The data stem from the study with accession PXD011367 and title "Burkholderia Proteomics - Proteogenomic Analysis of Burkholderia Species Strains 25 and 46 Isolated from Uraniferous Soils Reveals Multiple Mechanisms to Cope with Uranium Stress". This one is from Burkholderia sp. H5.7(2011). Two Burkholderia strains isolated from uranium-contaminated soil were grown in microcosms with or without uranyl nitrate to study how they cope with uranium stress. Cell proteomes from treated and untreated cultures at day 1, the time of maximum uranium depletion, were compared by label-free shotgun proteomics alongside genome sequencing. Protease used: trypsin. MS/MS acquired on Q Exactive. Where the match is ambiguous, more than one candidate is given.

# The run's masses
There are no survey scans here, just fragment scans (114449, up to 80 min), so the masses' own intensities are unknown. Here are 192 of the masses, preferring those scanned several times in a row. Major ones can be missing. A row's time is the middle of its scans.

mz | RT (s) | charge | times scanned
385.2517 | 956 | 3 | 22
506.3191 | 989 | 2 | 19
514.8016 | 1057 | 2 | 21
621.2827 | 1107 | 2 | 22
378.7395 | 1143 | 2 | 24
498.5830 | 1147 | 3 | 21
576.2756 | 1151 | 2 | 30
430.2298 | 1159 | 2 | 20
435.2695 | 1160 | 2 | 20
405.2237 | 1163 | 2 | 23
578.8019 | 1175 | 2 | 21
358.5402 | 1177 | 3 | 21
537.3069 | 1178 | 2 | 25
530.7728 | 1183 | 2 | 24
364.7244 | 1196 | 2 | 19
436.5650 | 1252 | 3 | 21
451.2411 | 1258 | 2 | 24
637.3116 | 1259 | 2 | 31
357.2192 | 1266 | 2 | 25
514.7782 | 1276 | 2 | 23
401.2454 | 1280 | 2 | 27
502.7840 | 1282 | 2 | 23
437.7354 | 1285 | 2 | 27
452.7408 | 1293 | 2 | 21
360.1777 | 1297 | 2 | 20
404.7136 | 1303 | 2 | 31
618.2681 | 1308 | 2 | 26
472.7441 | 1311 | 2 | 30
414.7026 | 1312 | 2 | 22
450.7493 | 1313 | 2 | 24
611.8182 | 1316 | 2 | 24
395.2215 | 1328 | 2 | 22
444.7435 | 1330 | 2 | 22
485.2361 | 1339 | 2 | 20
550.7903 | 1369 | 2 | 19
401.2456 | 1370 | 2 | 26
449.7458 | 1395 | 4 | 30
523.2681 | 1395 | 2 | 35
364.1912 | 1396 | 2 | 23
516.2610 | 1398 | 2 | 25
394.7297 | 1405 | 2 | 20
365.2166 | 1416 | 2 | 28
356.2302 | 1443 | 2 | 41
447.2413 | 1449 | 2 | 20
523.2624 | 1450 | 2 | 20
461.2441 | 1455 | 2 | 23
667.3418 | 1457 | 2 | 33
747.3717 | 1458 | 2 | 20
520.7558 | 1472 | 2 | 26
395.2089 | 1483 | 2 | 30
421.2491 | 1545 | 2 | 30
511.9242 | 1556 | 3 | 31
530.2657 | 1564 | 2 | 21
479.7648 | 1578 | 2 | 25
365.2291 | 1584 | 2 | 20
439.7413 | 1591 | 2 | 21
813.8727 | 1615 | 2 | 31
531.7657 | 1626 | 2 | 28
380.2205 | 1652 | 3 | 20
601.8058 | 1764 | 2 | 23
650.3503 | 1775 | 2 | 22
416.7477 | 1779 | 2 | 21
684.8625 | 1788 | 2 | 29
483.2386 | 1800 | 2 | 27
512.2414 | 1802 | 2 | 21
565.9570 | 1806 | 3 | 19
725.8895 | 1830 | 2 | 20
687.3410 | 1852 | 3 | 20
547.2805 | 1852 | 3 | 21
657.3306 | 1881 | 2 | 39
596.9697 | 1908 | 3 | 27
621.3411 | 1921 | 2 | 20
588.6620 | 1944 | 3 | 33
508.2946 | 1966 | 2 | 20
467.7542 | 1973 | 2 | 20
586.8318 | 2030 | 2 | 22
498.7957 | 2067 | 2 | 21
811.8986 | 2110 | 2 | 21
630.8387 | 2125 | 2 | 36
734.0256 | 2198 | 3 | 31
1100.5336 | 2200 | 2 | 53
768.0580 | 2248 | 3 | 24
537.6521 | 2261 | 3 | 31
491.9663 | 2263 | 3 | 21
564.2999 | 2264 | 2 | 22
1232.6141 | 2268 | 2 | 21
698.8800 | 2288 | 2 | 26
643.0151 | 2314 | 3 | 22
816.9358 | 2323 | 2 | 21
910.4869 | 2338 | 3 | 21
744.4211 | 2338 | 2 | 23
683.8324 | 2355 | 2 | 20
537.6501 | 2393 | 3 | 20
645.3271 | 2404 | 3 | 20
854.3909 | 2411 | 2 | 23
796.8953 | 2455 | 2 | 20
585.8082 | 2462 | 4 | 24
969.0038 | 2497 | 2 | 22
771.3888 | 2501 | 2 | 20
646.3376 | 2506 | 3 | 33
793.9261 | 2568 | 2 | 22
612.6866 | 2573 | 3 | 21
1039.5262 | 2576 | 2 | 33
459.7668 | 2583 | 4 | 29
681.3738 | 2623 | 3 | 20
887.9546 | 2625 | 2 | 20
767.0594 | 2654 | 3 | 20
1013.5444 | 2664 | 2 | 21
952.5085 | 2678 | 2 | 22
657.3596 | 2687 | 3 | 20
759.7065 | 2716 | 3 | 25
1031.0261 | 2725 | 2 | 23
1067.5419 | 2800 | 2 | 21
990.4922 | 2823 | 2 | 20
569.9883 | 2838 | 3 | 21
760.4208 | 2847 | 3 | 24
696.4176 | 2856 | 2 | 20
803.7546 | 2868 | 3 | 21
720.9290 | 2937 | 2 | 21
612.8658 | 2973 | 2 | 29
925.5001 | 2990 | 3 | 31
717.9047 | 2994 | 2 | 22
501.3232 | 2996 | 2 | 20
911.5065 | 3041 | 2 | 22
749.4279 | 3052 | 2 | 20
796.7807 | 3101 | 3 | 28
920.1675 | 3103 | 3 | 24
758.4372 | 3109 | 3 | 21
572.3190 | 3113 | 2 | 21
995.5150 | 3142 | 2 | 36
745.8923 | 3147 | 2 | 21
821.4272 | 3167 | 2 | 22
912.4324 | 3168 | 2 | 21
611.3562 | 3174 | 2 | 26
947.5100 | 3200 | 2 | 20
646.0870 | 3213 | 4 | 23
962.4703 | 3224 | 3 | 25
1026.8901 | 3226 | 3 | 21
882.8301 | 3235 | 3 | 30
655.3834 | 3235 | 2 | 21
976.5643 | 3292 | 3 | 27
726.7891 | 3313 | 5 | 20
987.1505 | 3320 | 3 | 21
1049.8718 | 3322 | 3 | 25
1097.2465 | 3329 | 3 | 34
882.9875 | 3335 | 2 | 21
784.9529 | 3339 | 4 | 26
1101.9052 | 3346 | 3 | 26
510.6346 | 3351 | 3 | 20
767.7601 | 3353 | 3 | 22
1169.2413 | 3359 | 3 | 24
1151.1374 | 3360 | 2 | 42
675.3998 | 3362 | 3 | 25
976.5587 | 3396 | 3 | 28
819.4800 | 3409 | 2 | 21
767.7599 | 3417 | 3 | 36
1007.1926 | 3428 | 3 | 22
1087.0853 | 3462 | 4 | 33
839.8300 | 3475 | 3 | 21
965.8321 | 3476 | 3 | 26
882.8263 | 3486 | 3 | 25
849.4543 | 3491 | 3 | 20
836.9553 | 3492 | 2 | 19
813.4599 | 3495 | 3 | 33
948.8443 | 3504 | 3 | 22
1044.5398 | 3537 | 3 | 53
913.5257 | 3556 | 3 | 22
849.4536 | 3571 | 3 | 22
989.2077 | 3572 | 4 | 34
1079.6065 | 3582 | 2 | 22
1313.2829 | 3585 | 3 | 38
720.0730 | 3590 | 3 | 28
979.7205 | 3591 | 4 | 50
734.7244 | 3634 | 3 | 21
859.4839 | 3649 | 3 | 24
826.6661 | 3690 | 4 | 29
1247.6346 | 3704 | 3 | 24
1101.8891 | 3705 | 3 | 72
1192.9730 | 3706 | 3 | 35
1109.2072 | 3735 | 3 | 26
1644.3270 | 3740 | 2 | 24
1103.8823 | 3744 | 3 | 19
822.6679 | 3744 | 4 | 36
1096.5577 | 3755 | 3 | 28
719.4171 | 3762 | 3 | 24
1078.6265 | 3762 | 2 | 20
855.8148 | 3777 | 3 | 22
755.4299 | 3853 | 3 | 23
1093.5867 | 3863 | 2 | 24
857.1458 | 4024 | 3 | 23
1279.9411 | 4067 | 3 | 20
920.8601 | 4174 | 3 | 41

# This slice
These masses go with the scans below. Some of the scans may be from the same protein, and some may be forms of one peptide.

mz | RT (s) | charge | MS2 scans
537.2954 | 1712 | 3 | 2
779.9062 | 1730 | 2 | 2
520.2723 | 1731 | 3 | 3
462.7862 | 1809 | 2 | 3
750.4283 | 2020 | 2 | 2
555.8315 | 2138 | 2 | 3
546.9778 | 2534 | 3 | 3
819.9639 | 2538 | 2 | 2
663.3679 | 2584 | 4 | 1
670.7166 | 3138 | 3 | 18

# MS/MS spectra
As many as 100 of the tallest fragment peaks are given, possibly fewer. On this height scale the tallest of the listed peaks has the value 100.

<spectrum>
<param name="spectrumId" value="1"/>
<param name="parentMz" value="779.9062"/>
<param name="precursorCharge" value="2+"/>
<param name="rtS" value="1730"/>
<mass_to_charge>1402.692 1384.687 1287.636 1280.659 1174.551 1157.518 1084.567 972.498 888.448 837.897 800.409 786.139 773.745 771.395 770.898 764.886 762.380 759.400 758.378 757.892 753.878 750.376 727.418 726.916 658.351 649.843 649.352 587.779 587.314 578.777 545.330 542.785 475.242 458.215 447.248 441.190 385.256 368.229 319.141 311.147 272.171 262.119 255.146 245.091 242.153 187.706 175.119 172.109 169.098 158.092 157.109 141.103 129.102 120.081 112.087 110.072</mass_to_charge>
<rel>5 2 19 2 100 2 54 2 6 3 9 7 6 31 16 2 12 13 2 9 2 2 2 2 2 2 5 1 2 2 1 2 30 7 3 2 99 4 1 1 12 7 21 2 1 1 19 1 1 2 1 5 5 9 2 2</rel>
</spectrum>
Identified fragments: no assignments
Peptide matches: unidentified

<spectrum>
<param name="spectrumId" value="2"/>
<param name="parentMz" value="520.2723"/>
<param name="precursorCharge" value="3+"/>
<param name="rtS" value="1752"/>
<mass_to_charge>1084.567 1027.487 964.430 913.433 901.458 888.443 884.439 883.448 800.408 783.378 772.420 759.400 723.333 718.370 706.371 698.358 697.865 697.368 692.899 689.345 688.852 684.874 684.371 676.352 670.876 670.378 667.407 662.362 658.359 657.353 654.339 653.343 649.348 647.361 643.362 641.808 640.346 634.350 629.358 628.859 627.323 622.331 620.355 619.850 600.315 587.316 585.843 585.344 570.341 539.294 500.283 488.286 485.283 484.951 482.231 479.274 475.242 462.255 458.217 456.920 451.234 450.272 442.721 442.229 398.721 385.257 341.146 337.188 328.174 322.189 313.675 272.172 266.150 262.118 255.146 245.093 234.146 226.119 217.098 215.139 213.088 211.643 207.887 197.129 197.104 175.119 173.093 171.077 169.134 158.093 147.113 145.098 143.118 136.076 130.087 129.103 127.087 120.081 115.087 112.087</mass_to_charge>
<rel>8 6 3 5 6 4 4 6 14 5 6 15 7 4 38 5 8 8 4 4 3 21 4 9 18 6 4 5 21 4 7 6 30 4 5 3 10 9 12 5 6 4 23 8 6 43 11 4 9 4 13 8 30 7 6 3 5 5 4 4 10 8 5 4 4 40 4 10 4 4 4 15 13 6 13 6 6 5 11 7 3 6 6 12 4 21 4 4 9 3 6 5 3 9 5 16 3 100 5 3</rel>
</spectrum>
Identified fragments: no assignments
Peptide matches: none found

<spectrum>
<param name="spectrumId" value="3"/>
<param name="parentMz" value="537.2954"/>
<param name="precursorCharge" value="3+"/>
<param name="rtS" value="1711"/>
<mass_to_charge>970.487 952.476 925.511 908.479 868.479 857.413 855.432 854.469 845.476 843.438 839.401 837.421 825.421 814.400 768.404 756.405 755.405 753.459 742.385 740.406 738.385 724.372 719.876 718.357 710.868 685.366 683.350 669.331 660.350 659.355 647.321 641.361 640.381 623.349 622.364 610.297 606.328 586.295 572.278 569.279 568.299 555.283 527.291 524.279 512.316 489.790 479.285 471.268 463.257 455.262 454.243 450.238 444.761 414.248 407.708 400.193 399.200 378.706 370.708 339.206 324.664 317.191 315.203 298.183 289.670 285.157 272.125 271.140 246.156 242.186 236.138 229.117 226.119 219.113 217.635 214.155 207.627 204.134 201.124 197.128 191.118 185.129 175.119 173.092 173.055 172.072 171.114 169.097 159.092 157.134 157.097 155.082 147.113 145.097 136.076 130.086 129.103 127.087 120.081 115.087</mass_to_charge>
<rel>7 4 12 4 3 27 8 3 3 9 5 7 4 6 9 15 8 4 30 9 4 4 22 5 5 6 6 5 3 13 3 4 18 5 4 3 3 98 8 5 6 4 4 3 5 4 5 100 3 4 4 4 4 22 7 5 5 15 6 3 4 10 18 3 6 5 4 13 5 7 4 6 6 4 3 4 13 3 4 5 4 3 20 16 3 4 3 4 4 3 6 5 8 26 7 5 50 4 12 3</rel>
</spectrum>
Identified fragments: 175.119 y1 +R | 246.156 y2 +A | 317.191 y3 +A | 414.248 y4 +P | 207.627 y4²⁺ | 471.268 y5 +G | 236.138 y5²⁺ | 586.295 y6 +D | 685.366 y7 +V | 742.385 y8 +G | 857.413 y9 +D | 970.487 y10 +I | 242.186 b2 +LK | 512.316 b5 +NGV | 640.381 b6 +Q | 753.459 b7 +I | 868.479 b8 +D | 925.511 b9 +G | 463.257 b9²⁺ | 454.243 y5-NH3 | 569.279 y6-NH3 | 724.372 y8-H2O | 839.401 y9-H2O | 952.476 y10-H2O | 339.206 b3-NH3 | 622.364 b6-H2O | 623.349 b6-NH3 | 908.479 b9-NH3 | 127.087 GP-CO internal | 129.103 GV-CO internal | 155.082 GP internal | 157.097 GV internal | 169.097 PA internal | 172.072 NG internal | 173.055 DG internal | 201.124 ID-CO internal | 226.119 GPA internal | 229.117 ID internal | 271.140 NGV internal | 272.125 DGV internal | 285.157 GVQ internal | 399.200 NGVQ internal
Peptide matches:
1. LKNGVQIDGVDGPAAR	0.98
Source protein: a variant or close relative of Probable periplasmic serine endoprotease DegP-like (WJ35_06480, A0A1B4LC48, Burkholderia ubonensis)
Probable second peptide in the scan: TAAGRDPVSPWGTPAK, charge 3, m/z 537.62; its peaks: 147.113 y1 | 173.092 b2 | 315.203 y3 | 572.278 b6 | 659.355 y6 | 669.331 b7 | 756.405 y7 | 768.404 b8 | 843.438 y8 | 855.432 b9

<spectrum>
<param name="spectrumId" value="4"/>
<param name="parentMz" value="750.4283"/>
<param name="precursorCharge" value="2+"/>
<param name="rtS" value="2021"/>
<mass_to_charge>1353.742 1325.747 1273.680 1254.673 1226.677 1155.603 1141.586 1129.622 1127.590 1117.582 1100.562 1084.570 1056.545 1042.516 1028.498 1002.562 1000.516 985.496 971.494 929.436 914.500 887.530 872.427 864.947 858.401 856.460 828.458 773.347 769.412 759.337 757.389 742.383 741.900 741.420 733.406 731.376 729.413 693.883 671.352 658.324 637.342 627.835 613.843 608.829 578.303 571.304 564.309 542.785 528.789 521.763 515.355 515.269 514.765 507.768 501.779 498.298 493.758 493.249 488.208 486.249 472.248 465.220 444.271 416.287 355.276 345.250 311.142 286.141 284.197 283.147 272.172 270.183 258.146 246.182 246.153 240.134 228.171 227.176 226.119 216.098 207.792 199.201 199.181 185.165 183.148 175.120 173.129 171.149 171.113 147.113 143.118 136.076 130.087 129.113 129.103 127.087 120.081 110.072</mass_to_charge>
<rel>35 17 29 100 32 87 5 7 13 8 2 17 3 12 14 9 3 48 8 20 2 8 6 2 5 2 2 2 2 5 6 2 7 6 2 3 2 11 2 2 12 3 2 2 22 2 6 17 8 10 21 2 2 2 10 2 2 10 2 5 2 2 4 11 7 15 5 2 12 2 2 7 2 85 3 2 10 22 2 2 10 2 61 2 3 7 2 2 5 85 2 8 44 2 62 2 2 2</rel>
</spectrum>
Identified fragments: 147.113 y1 +K | 246.182 y2 +V | 345.250 y3 +V | 416.287 y4 +A | 515.355 y5 +V | 887.530 y8 +RTD | 444.271 y8²⁺ | 1002.562 y9 +D | 501.779 y9²⁺ | 1117.582 y10 +D | 608.829 y11²⁺ +V | 1273.680 y12 +G | 637.342 y12²⁺ | 693.883 y13²⁺ +I | 227.176 b2 +LI | 284.197 b3 +G | 498.298 b5 +VD | 769.412 b7 +DR | 985.496 b9 +TD | 493.249 b9²⁺ | 1084.570 b10 +V | 542.785 b10²⁺ | 1155.603 b11 +A | 578.303 b11²⁺ | 1254.673 b12 +V | 627.835 b12²⁺ | 1353.742 b13 +V | 129.103 y1-H2O | 130.087 y1-NH3 | 228.171 y2-H2O | 1100.562 y10-NH3 | 199.181 a2 | 1226.677 a12 | 1325.747 a13 | 741.420 prec-H2O²⁺ | 143.118 IG-CO internal | 171.113 IG internal | 270.183 IGV internal | 286.141 DVA internal | 488.208 DDRT internal | 129.113 imm. R
Peptide matches:
1. LIGVDDRTDVAVVK	0.99
Source protein: Probable periplasmic serine endoprotease DegP-like (WJ35_06480, A0A1B4LC48, Burkholderia ubonensis)

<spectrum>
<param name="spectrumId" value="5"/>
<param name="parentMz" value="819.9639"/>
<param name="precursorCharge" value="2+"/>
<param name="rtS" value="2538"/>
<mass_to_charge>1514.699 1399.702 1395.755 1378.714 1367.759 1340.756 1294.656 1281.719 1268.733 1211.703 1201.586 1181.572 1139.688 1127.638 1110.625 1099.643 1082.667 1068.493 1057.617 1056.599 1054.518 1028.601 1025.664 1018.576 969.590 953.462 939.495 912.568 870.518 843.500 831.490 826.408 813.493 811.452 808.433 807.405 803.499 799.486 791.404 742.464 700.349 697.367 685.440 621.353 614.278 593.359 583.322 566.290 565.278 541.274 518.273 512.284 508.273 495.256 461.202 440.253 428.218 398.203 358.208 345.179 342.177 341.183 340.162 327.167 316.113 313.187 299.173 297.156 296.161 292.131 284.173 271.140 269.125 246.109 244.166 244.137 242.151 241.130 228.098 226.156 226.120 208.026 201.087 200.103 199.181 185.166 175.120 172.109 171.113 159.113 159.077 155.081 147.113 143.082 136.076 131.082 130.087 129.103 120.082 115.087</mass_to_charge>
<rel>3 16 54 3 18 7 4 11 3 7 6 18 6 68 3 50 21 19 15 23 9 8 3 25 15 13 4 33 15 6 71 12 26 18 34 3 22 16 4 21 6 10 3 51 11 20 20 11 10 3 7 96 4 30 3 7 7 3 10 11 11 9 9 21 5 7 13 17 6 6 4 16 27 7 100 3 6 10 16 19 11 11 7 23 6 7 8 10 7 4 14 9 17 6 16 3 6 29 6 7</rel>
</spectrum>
Identified fragments: 147.113 y1 +K | 244.166 y2 +P | 358.208 y3 +N | 512.284 y5 +PG | 583.322 y6 +A | 808.433 y8 +PQ | 1018.576 y10 +PL | 508.273 b4 | 621.353 b5 +I | 831.490 b7 +PL | 1056.599 b9 +PQ | 1127.638 b10 +A | 1281.719 b12 +PG | 1395.755 b13 +N | 129.103 y1-H2O | 130.087 y1-NH3 | 226.156 y2-H2O | 341.183 y3-NH3 | 398.203 y4-NH3 | 495.256 y5-NH3 | 566.290 y6-NH3 | 791.404 y8-NH3 | 593.359 a5 | 803.499 a7 | 1028.601 a9 | 1099.643 a10 | 1367.759 a13 | 811.452 prec-NH3²⁺ | 155.081 PG internal | 171.113 GI internal | 172.109 QA-CO internal | 200.103 QA internal | 226.120 PQ internal | 269.125 PGN internal | 297.156 PQA internal | 340.162 APGN internal | 565.278 PQAPGN internal | 120.082 imm. F
Peptide matches:
1. RFFGIPLPQAPGNPK	0.99
Source protein: Probable periplasmic serine endoprotease DegP-like (WJ35_06480, A0A1B4LC48, Burkholderia ubonensis)

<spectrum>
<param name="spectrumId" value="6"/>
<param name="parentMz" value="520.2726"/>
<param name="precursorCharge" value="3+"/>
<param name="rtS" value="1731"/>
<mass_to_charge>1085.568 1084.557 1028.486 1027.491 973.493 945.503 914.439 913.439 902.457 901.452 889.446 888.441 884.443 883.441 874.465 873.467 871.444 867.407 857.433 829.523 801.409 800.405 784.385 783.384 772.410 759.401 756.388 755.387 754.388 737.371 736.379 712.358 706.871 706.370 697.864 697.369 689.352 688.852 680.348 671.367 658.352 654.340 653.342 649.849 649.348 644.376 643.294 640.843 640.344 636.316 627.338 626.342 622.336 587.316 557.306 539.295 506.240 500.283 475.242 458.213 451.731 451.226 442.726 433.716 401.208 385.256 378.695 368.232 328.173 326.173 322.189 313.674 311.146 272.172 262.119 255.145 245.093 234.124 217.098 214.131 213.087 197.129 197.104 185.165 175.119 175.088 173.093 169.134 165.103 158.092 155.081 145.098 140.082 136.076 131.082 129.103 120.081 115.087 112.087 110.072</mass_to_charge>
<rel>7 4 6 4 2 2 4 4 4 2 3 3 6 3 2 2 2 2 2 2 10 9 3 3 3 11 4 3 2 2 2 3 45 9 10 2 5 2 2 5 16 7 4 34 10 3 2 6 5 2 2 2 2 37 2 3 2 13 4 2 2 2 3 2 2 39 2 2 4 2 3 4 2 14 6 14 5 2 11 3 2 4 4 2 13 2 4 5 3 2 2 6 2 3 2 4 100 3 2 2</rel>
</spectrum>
Identified fragments: no assignments
Peptide matches: unknown

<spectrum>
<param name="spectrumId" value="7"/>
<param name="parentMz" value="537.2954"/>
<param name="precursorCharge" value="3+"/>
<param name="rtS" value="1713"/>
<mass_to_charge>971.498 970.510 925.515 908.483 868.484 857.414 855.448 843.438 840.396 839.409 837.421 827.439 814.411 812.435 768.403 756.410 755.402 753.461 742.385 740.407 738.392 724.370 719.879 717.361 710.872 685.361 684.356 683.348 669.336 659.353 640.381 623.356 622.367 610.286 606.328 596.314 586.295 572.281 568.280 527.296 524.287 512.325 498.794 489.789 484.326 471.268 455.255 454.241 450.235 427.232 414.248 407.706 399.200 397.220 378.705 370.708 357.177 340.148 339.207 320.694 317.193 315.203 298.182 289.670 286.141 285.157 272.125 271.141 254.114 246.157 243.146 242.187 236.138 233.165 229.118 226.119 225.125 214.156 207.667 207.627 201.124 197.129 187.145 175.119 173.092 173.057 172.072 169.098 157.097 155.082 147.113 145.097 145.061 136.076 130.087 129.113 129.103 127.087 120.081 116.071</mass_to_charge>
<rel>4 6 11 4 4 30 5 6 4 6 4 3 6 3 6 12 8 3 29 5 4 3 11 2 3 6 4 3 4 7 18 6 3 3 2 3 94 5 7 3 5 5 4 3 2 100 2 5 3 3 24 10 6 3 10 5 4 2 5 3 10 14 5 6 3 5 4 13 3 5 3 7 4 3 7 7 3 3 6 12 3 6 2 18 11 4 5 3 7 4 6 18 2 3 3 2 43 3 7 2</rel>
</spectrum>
Same precursor as scan 3 and at about the same time. Recurring here: that scan's y4²⁺, y5, y5²⁺, y6, y7, y8, y9 and y10.
Identified fragments: 175.119 y1 +R | 246.157 y2 +A | 317.193 y3 +A | 414.248 y4 +P | 207.627 y4²⁺ | 471.268 y5 +G | 236.138 y5²⁺ | 586.295 y6 +D | 685.361 y7 +V | 742.385 y8 +G | 857.414 y9 +D | 970.510 y10 +I | 242.187 b2 +LK | 512.325 b5 +NGV | 640.381 b6 +Q | 320.694 b6²⁺ | 753.461 b7 +I | 868.484 b8 +D | 925.515 b9 +G | 397.220 y4-NH3 | 454.241 y5-NH3 | 568.280 y6-H2O | 724.370 y8-H2O | 839.409 y9-H2O | 840.396 y9-NH3 | 339.207 b3-NH3 | 622.367 b6-H2O | 623.356 b6-NH3 | 908.483 b9-NH3 | 484.326 a5 | 127.087 GP-CO internal | 129.103 GV-CO internal | 145.061 DG-CO internal | 155.082 GP internal | 157.097 GV internal | 169.098 PA internal | 172.072 NG internal | 173.057 DG internal | 201.124 ID-CO internal | 226.119 GPA internal | 229.118 ID internal | 243.146 KN internal | 271.141 NGV internal | 272.125 DGV internal | 285.157 GVQ internal | 286.141 IDG internal | 357.177 QID internal | 399.200 NGVQ internal | 129.113 imm. R
Peptide matches:
1. LKNGVQIDGVDGPAAR	0.98
Source protein: a variant or close relative of Probable periplasmic serine endoprotease DegP-like (WJ35_06480, A0A1B4LC48, Burkholderia ubonensis)
Probable second peptide in the scan: TAAGRDPVSPWGTPAK, charge 3, m/z 537.62; its peaks: 147.113 y1 | 173.092 b2 | 315.203 y3 | 572.281 b6 | 659.353 y6 | 669.336 b7 | 756.410 y7 | 768.403 b8 | 843.438 y8

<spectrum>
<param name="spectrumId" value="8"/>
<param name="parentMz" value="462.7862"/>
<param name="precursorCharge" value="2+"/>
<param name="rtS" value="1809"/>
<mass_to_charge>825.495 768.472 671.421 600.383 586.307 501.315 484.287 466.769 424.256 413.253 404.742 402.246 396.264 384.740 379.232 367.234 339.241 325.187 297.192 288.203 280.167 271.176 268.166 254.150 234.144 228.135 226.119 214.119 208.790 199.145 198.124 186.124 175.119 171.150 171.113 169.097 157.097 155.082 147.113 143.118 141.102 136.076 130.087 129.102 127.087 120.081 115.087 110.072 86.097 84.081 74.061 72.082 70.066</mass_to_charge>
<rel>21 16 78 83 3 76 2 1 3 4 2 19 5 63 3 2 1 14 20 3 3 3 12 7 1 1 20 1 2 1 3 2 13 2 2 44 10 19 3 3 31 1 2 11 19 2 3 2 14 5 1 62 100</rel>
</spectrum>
Identified fragments: 175.119 y1 +R | 288.203 y2 +I | 402.246 y3 +N | 501.315 y4 +V | 600.383 y5 +V | 671.421 y6 +A | 768.472 y7 +P | 384.740 y7²⁺ | 825.495 y8 +G | 413.253 y8²⁺ | 157.097 b2 +VG | 254.150 b3 +P | 325.187 b4 +A | 424.256 b5 +V | 271.176 y2-NH3 | 484.287 y4-NH3 | 404.742 y8-NH3²⁺ | 129.102 a2 | 297.192 a4 | 396.264 a5 | 127.087 GP-CO internal | 141.102 PA-CO internal | 143.118 AV-CO internal | 155.082 GP internal | 169.097 PA internal | 171.113 AV internal | 171.150 VV-CO internal | 186.124 VN-CO internal | 199.145 VV internal | 214.119 VN internal | 226.119 GPA internal | 228.135 NI internal | 268.166 PAV internal | 367.234 PAVV internal | 70.066 imm. P | 72.082 imm. V | 86.097 imm. L/I
Peptide matches:
1. VGPAVVNIR	0.99
Source protein: Probable periplasmic serine endoprotease DegP-like (WJ35_06480, A0A1B4LC48, Burkholderia ubonensis)

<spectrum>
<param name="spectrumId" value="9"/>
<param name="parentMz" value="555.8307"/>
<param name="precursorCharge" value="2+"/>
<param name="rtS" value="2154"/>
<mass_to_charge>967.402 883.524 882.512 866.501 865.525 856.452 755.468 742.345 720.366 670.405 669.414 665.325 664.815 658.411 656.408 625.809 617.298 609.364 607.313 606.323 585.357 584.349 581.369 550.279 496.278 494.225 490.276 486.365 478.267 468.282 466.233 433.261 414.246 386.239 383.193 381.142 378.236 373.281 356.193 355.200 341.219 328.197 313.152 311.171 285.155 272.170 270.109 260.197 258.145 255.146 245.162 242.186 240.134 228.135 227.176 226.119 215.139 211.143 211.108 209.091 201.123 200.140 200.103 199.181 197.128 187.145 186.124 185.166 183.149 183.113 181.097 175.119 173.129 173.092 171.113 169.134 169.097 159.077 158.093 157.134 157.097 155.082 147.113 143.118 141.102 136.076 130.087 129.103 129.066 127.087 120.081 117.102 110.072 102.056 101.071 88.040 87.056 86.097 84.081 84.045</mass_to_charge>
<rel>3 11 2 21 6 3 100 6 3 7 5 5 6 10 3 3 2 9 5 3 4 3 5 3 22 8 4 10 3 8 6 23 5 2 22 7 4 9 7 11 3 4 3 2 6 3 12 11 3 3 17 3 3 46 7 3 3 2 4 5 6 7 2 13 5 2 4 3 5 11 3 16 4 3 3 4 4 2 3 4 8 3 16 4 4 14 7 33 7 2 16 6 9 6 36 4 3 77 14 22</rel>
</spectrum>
Identified fragments: 147.113 y1 +K | 260.197 y2 +L | 373.281 y3 +I | 486.365 y4 +I | 658.411 y6 +GD | 755.468 y7 +P | 378.236 y7²⁺ | 883.524 y8 +Q | 129.066 b2 +AG | 228.135 b3 +V | 356.193 b4 +Q | 129.103 y1-H2O | 130.087 y1-NH3 | 242.186 y2-H2O | 866.501 y8-NH3 | 433.261 y8-H2O²⁺ | 720.366 b8-H2O | 101.071 a2 | 200.140 a3 | 328.197 a4 | 127.087 PG-CO internal | 155.082 PG internal | 157.097 GV internal | 199.181 II-CO internal | 226.119 QP internal | 227.176 II internal | 270.109 PGD internal | 285.155 GVQ internal | 383.193 PGDI internal | 496.278 PGDII internal | 609.364 PGDIIL internal | 84.045 imm. Q-NH3 | 84.081 imm. K-NH3 | 86.097 imm. L/I | 88.040 imm. D
Peptide matches:
1. AGVQPGDIILK	0.99
Source protein: Probable periplasmic serine endoprotease DegP-like (WJ35_06480, A0A1B4LC48, Burkholderia ubonensis)

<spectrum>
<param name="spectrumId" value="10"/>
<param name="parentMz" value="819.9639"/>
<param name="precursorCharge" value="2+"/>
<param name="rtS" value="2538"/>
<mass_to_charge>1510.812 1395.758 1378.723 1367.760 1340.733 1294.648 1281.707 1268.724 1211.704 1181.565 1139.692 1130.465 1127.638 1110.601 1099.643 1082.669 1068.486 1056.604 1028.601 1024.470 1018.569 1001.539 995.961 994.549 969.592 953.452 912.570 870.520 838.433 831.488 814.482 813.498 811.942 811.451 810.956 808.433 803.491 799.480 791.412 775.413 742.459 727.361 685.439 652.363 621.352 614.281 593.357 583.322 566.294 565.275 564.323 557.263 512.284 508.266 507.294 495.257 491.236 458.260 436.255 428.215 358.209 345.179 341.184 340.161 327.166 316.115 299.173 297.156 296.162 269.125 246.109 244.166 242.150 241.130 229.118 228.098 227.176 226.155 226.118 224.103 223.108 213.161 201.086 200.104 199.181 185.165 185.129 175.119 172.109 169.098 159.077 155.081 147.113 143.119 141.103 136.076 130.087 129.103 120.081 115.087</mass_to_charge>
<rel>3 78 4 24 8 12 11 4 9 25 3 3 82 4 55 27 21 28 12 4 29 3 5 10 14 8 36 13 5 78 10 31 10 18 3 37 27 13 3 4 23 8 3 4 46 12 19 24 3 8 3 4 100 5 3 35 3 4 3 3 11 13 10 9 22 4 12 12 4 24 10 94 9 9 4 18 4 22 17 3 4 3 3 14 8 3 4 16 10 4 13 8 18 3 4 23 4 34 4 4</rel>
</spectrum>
Same precursor as scan 5 and at about the same time. Shared peaks include scan 5's b13, y1, y2, y3, y5, y6, y8 and y10.
Identified fragments: 147.113 y1 +K | 244.166 y2 +P | 358.209 y3 +N | 512.284 y5 +PG | 583.322 y6 +A | 808.433 y8 +PQ | 1018.569 y10 +PL | 508.266 b4 | 621.352 b5 +I | 831.488 b7 +PL | 1056.604 b9 +PQ | 1127.638 b10 +A | 564.323 b10²⁺ | 1281.707 b12 +PG | 1395.758 b13 +N | 129.103 y1-H2O | 130.087 y1-NH3 | 226.155 y2-H2O | 341.184 y3-NH3 | 495.257 y5-NH3 | 566.294 y6-NH3 | 791.412 y8-NH3 | 1001.539 y10-NH3 | 491.236 b4-NH3 | 1378.723 b13-NH3 | 593.357 a5 | 803.491 a7 | 1028.601 a9 | 1099.643 a10 | 1367.760 a13 | 810.956 prec-H2O²⁺ | 811.451 prec-NH3²⁺ | 141.103 AP-CO internal | 155.081 PG internal | 169.098 AP internal | 172.109 QA-CO internal | 200.104 QA internal | 226.118 PQ internal | 269.125 PGN internal | 297.156 PQA internal | 340.161 APGN internal | 436.255 PLPQ internal | 507.294 PLPQA internal | 565.275 PQAPGN internal | 120.081 imm. F
Peptide matches:
1. RFFGIPLPQAPGNPK	0.99
Source protein: Probable periplasmic serine endoprotease DegP-like (WJ35_06480, A0A1B4LC48, Burkholderia ubonensis)

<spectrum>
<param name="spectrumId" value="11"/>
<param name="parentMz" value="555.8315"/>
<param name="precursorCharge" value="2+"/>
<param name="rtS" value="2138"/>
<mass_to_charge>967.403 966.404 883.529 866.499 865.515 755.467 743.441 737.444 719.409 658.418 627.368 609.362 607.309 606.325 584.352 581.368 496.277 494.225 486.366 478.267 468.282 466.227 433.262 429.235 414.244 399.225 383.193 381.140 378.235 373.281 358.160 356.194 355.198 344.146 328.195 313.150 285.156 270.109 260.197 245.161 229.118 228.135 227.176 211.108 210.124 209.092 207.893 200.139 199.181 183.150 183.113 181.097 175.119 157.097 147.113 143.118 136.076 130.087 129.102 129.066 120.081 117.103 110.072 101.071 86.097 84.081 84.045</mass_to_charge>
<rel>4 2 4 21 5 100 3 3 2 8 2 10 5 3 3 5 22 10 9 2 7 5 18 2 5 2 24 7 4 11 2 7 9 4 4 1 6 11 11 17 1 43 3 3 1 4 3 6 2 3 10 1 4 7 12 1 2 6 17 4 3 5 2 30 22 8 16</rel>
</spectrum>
The same precursor as scan 9 and at about the same time. Shared peaks include scan 9's y1, y2, y3, y4, y6, y7, y7²⁺ and y8.
Identified fragments: 147.113 y1 +K | 260.197 y2 +L | 373.281 y3 +I | 486.366 y4 +I | 658.418 y6 +GD | 755.467 y7 +P | 378.235 y7²⁺ | 883.529 y8 +Q | 129.066 b2 +AG | 228.135 b3 +V | 356.194 b4 +Q | 129.102 y1-H2O | 130.087 y1-NH3 | 865.515 y8-H2O | 866.499 y8-NH3 | 433.262 y8-H2O²⁺ | 210.124 b3-H2O | 101.071 a2 | 200.139 a3 | 157.097 GV internal | 199.181 II-CO internal | 227.176 II internal | 229.118 DI internal | 270.109 PGD internal | 285.156 GVQ internal | 383.193 PGDI internal | 399.225 GDII internal | 496.277 PGDII internal | 609.362 PGDIIL internal | 84.045 imm. Q-NH3 | 84.081 imm. K-NH3 | 86.097 imm. L/I
Peptide matches:
1. AGVQPGDIILK	0.99
Source protein: Probable periplasmic serine endoprotease DegP-like (WJ35_06480, A0A1B4LC48, Burkholderia ubonensis)

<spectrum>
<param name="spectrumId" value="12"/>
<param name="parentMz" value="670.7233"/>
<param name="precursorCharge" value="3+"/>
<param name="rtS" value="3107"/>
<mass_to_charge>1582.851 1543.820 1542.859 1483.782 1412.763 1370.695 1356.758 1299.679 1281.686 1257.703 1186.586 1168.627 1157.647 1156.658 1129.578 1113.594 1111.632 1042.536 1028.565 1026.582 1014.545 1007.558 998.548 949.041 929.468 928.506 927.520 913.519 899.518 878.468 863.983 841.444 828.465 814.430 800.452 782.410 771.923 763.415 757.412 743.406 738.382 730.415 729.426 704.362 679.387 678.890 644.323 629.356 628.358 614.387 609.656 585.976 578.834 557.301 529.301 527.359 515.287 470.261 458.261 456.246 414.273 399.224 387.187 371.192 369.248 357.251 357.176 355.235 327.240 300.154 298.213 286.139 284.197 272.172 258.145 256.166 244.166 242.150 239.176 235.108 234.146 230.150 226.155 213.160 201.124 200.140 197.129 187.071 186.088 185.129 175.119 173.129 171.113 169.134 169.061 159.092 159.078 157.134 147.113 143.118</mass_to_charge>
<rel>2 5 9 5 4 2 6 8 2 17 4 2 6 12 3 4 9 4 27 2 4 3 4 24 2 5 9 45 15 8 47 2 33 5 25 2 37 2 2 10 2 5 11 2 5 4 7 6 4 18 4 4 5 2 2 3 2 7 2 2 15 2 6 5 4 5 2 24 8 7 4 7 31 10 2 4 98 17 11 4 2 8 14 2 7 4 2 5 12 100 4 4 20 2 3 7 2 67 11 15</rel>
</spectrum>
Identified fragments: no assignments
Peptide matches: not identified

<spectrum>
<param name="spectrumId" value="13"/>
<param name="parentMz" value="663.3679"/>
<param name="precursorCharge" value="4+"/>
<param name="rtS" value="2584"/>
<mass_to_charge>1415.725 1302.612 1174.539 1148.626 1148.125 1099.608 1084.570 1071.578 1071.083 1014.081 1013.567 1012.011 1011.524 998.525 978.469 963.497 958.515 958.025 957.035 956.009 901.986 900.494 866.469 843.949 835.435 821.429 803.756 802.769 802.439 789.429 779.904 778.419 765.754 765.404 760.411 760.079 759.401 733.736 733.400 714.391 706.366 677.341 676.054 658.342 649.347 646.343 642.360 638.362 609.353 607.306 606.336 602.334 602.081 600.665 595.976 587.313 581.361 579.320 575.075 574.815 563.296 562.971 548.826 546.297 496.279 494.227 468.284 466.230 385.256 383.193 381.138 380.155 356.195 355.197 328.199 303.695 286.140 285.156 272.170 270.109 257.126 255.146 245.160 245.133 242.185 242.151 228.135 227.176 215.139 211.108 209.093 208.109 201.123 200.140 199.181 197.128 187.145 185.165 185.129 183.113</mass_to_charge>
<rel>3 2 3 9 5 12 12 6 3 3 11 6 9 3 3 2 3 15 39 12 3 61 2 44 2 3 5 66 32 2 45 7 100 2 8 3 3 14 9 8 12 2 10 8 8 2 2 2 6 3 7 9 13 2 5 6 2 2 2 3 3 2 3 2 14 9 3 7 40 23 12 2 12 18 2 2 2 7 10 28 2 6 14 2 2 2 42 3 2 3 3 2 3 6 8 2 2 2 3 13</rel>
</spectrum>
Identified fragments: no assignments
Peptide matches: not identified

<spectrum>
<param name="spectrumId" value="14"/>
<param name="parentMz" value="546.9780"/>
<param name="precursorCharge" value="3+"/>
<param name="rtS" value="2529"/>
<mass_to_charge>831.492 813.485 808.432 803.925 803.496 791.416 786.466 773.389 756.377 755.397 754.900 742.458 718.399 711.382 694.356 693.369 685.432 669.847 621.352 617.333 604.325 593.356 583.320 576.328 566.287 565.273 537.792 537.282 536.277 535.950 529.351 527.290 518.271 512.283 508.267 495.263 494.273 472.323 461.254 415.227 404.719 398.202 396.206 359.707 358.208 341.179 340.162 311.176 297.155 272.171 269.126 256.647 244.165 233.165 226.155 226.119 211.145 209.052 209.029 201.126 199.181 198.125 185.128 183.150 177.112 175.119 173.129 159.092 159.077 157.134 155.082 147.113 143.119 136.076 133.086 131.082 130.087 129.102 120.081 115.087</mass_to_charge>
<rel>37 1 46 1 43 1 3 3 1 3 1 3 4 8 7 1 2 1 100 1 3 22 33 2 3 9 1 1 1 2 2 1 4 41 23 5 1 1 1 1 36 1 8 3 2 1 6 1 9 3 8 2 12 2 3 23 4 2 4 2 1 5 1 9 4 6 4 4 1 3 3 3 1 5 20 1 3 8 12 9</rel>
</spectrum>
Same neutral mass as scan 5, in a different charge state and at about the same time. The peaks in common include scan 5's b5, b7, y1, y2, y3, y5, y6 and y8.
Identified fragments: 147.113 y1 +K | 244.165 y2 +P | 358.208 y3 +N | 415.227 y4 +G | 512.283 y5 +P | 256.647 y5²⁺ | 583.320 y6 +A | 711.382 y7 +Q | 808.432 y8 +P | 404.719 y8²⁺ | 461.254 y9²⁺ +L | 508.267 b4 | 621.352 b5 +I | 311.176 b5²⁺ | 718.399 b6 +P | 359.707 b6²⁺ | 831.492 b7 +L | 129.102 y1-H2O | 130.087 y1-NH3 | 226.155 y2-H2O | 341.179 y3-NH3 | 398.202 y4-NH3 | 495.263 y5-NH3 | 566.287 y6-NH3 | 694.356 y7-NH3 | 791.416 y8-NH3 | 396.206 y8-NH3²⁺ | 604.325 b5-NH3 | 813.485 b7-H2O | 593.356 a5 | 803.496 a7 | 155.082 PG internal | 183.150 IP-CO internal | 198.125 PQ-CO internal | 211.145 IP internal | 226.119 PQ internal | 269.126 PGN internal | 297.155 PQA internal | 340.162 APGN internal | 565.273 PQAPGN internal | 120.081 imm. F
Peptide matches:
1. RFFGIPLPQAPGNPK	0.99
Source protein: Probable periplasmic serine endoprotease DegP-like (WJ35_06480, A0A1B4LC48, Burkholderia ubonensis)

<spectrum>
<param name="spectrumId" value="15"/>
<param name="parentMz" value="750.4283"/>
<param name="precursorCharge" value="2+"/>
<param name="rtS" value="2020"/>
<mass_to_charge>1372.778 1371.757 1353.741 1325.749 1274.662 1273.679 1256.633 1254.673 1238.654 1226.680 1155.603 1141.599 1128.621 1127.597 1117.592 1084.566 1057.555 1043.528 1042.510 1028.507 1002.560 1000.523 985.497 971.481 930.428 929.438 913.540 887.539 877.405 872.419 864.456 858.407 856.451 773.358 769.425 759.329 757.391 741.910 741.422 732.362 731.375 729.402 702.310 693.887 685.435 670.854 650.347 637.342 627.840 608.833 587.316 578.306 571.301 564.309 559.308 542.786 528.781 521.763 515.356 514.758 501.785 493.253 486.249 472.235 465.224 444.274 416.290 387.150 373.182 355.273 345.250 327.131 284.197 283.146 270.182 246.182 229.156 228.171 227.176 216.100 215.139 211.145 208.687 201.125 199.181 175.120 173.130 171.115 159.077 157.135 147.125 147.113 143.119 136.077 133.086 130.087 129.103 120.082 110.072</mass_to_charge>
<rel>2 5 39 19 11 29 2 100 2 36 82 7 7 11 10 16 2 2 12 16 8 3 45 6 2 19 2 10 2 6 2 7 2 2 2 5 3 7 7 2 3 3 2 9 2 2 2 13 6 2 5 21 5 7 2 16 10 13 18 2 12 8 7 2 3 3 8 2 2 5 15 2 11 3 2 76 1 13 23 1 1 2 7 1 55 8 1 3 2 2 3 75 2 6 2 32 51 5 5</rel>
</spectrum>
The same precursor as scan 4 and at about the same time. Recurring here: scan 4's y8²⁺, y9, y9²⁺, y10, y11²⁺, y12, y12²⁺ and y13²⁺.
Identified fragments: 147.113 y1 +K | 246.182 y2 +V | 345.250 y3 +V | 416.290 y4 +A | 515.356 y5 +V | 887.539 y8 +RTD | 444.274 y8²⁺ | 1002.560 y9 +D | 501.785 y9²⁺ | 1117.592 y10 +D | 608.833 y11²⁺ +V | 1273.679 y12 +G | 637.342 y12²⁺ | 693.887 y13²⁺ +I | 227.176 b2 +LI | 284.197 b3 +G | 769.425 b7 | 985.497 b9 +TD | 493.253 b9²⁺ | 1084.566 b10 +V | 542.786 b10²⁺ | 1155.603 b11 +A | 578.306 b11²⁺ | 1254.673 b12 +V | 627.840 b12²⁺ | 1353.741 b13 +V | 129.103 y1-H2O | 130.087 y1-NH3 | 228.171 y2-H2O | 229.156 y2-NH3 | 199.181 a2 | 1226.680 a12 | 1325.749 a13 | 741.422 prec-H2O²⁺ | 741.910 prec-NH3²⁺ | 143.119 IG-CO internal | 171.115 IG internal | 270.182 IGV internal | 373.182 DRT internal | 387.150 GVDD internal
Peptide matches:
1. LIGVDDRTDVAVVK	0.99
Source protein: Probable periplasmic serine endoprotease DegP-like (WJ35_06480, A0A1B4LC48, Burkholderia ubonensis)

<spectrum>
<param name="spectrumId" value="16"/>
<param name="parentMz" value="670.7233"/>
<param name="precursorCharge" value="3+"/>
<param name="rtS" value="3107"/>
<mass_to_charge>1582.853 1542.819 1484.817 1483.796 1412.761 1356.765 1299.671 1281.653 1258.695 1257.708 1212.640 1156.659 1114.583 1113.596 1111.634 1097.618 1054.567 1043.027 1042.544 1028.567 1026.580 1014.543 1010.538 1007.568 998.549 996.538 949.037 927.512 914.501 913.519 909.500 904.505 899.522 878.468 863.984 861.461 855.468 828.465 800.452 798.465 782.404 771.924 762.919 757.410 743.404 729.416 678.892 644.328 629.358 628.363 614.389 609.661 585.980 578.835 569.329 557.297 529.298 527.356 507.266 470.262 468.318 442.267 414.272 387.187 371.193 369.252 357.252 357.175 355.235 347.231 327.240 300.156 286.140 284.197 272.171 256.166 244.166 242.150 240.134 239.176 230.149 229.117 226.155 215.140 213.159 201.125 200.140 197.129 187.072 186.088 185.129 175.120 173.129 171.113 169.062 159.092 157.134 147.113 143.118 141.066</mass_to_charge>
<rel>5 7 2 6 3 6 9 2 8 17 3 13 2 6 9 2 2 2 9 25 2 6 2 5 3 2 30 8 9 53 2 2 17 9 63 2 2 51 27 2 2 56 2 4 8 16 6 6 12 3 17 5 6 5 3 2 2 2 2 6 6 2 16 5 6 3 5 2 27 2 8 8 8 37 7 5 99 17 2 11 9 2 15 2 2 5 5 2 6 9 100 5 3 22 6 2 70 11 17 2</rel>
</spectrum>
Identified fragments: no assignments
Peptide matches: unknown

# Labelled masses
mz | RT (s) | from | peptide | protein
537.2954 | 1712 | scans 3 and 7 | LKNGVQIDGVDGPAAR | a variant or close relative of Probable periplasmic serine endoprotease DegP-like (A0A1B4LC48)
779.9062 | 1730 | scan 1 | unknown | -
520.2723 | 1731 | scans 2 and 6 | unknown | -
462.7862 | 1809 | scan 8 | VGPAVVNIR | Probable periplasmic serine endoprotease DegP-like (A0A1B4LC48)
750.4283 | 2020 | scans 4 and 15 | LIGVDDRTDVAVVK | Probable periplasmic serine endoprotease DegP-like (A0A1B4LC48)
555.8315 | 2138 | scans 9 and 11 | AGVQPGDIILK | Probable periplasmic serine endoprotease DegP-like (A0A1B4LC48)
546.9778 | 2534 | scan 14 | RFFGIPLPQAPGNPK | Probable periplasmic serine endoprotease DegP-like (A0A1B4LC48)
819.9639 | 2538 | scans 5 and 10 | RFFGIPLPQAPGNPK | Probable periplasmic serine endoprotease DegP-like (A0A1B4LC48)
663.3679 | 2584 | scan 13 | unknown | -
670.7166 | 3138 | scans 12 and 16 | unknown | -

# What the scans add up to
- Scans 3, 4, 5, 7, 8, 9, 10, 11, 14 and 15: 5 peptides of Probable periplasmic serine endoprotease DegP-like (WJ35_06480, A0A1B4LC48, Burkholderia ubonensis) or of its close relatives.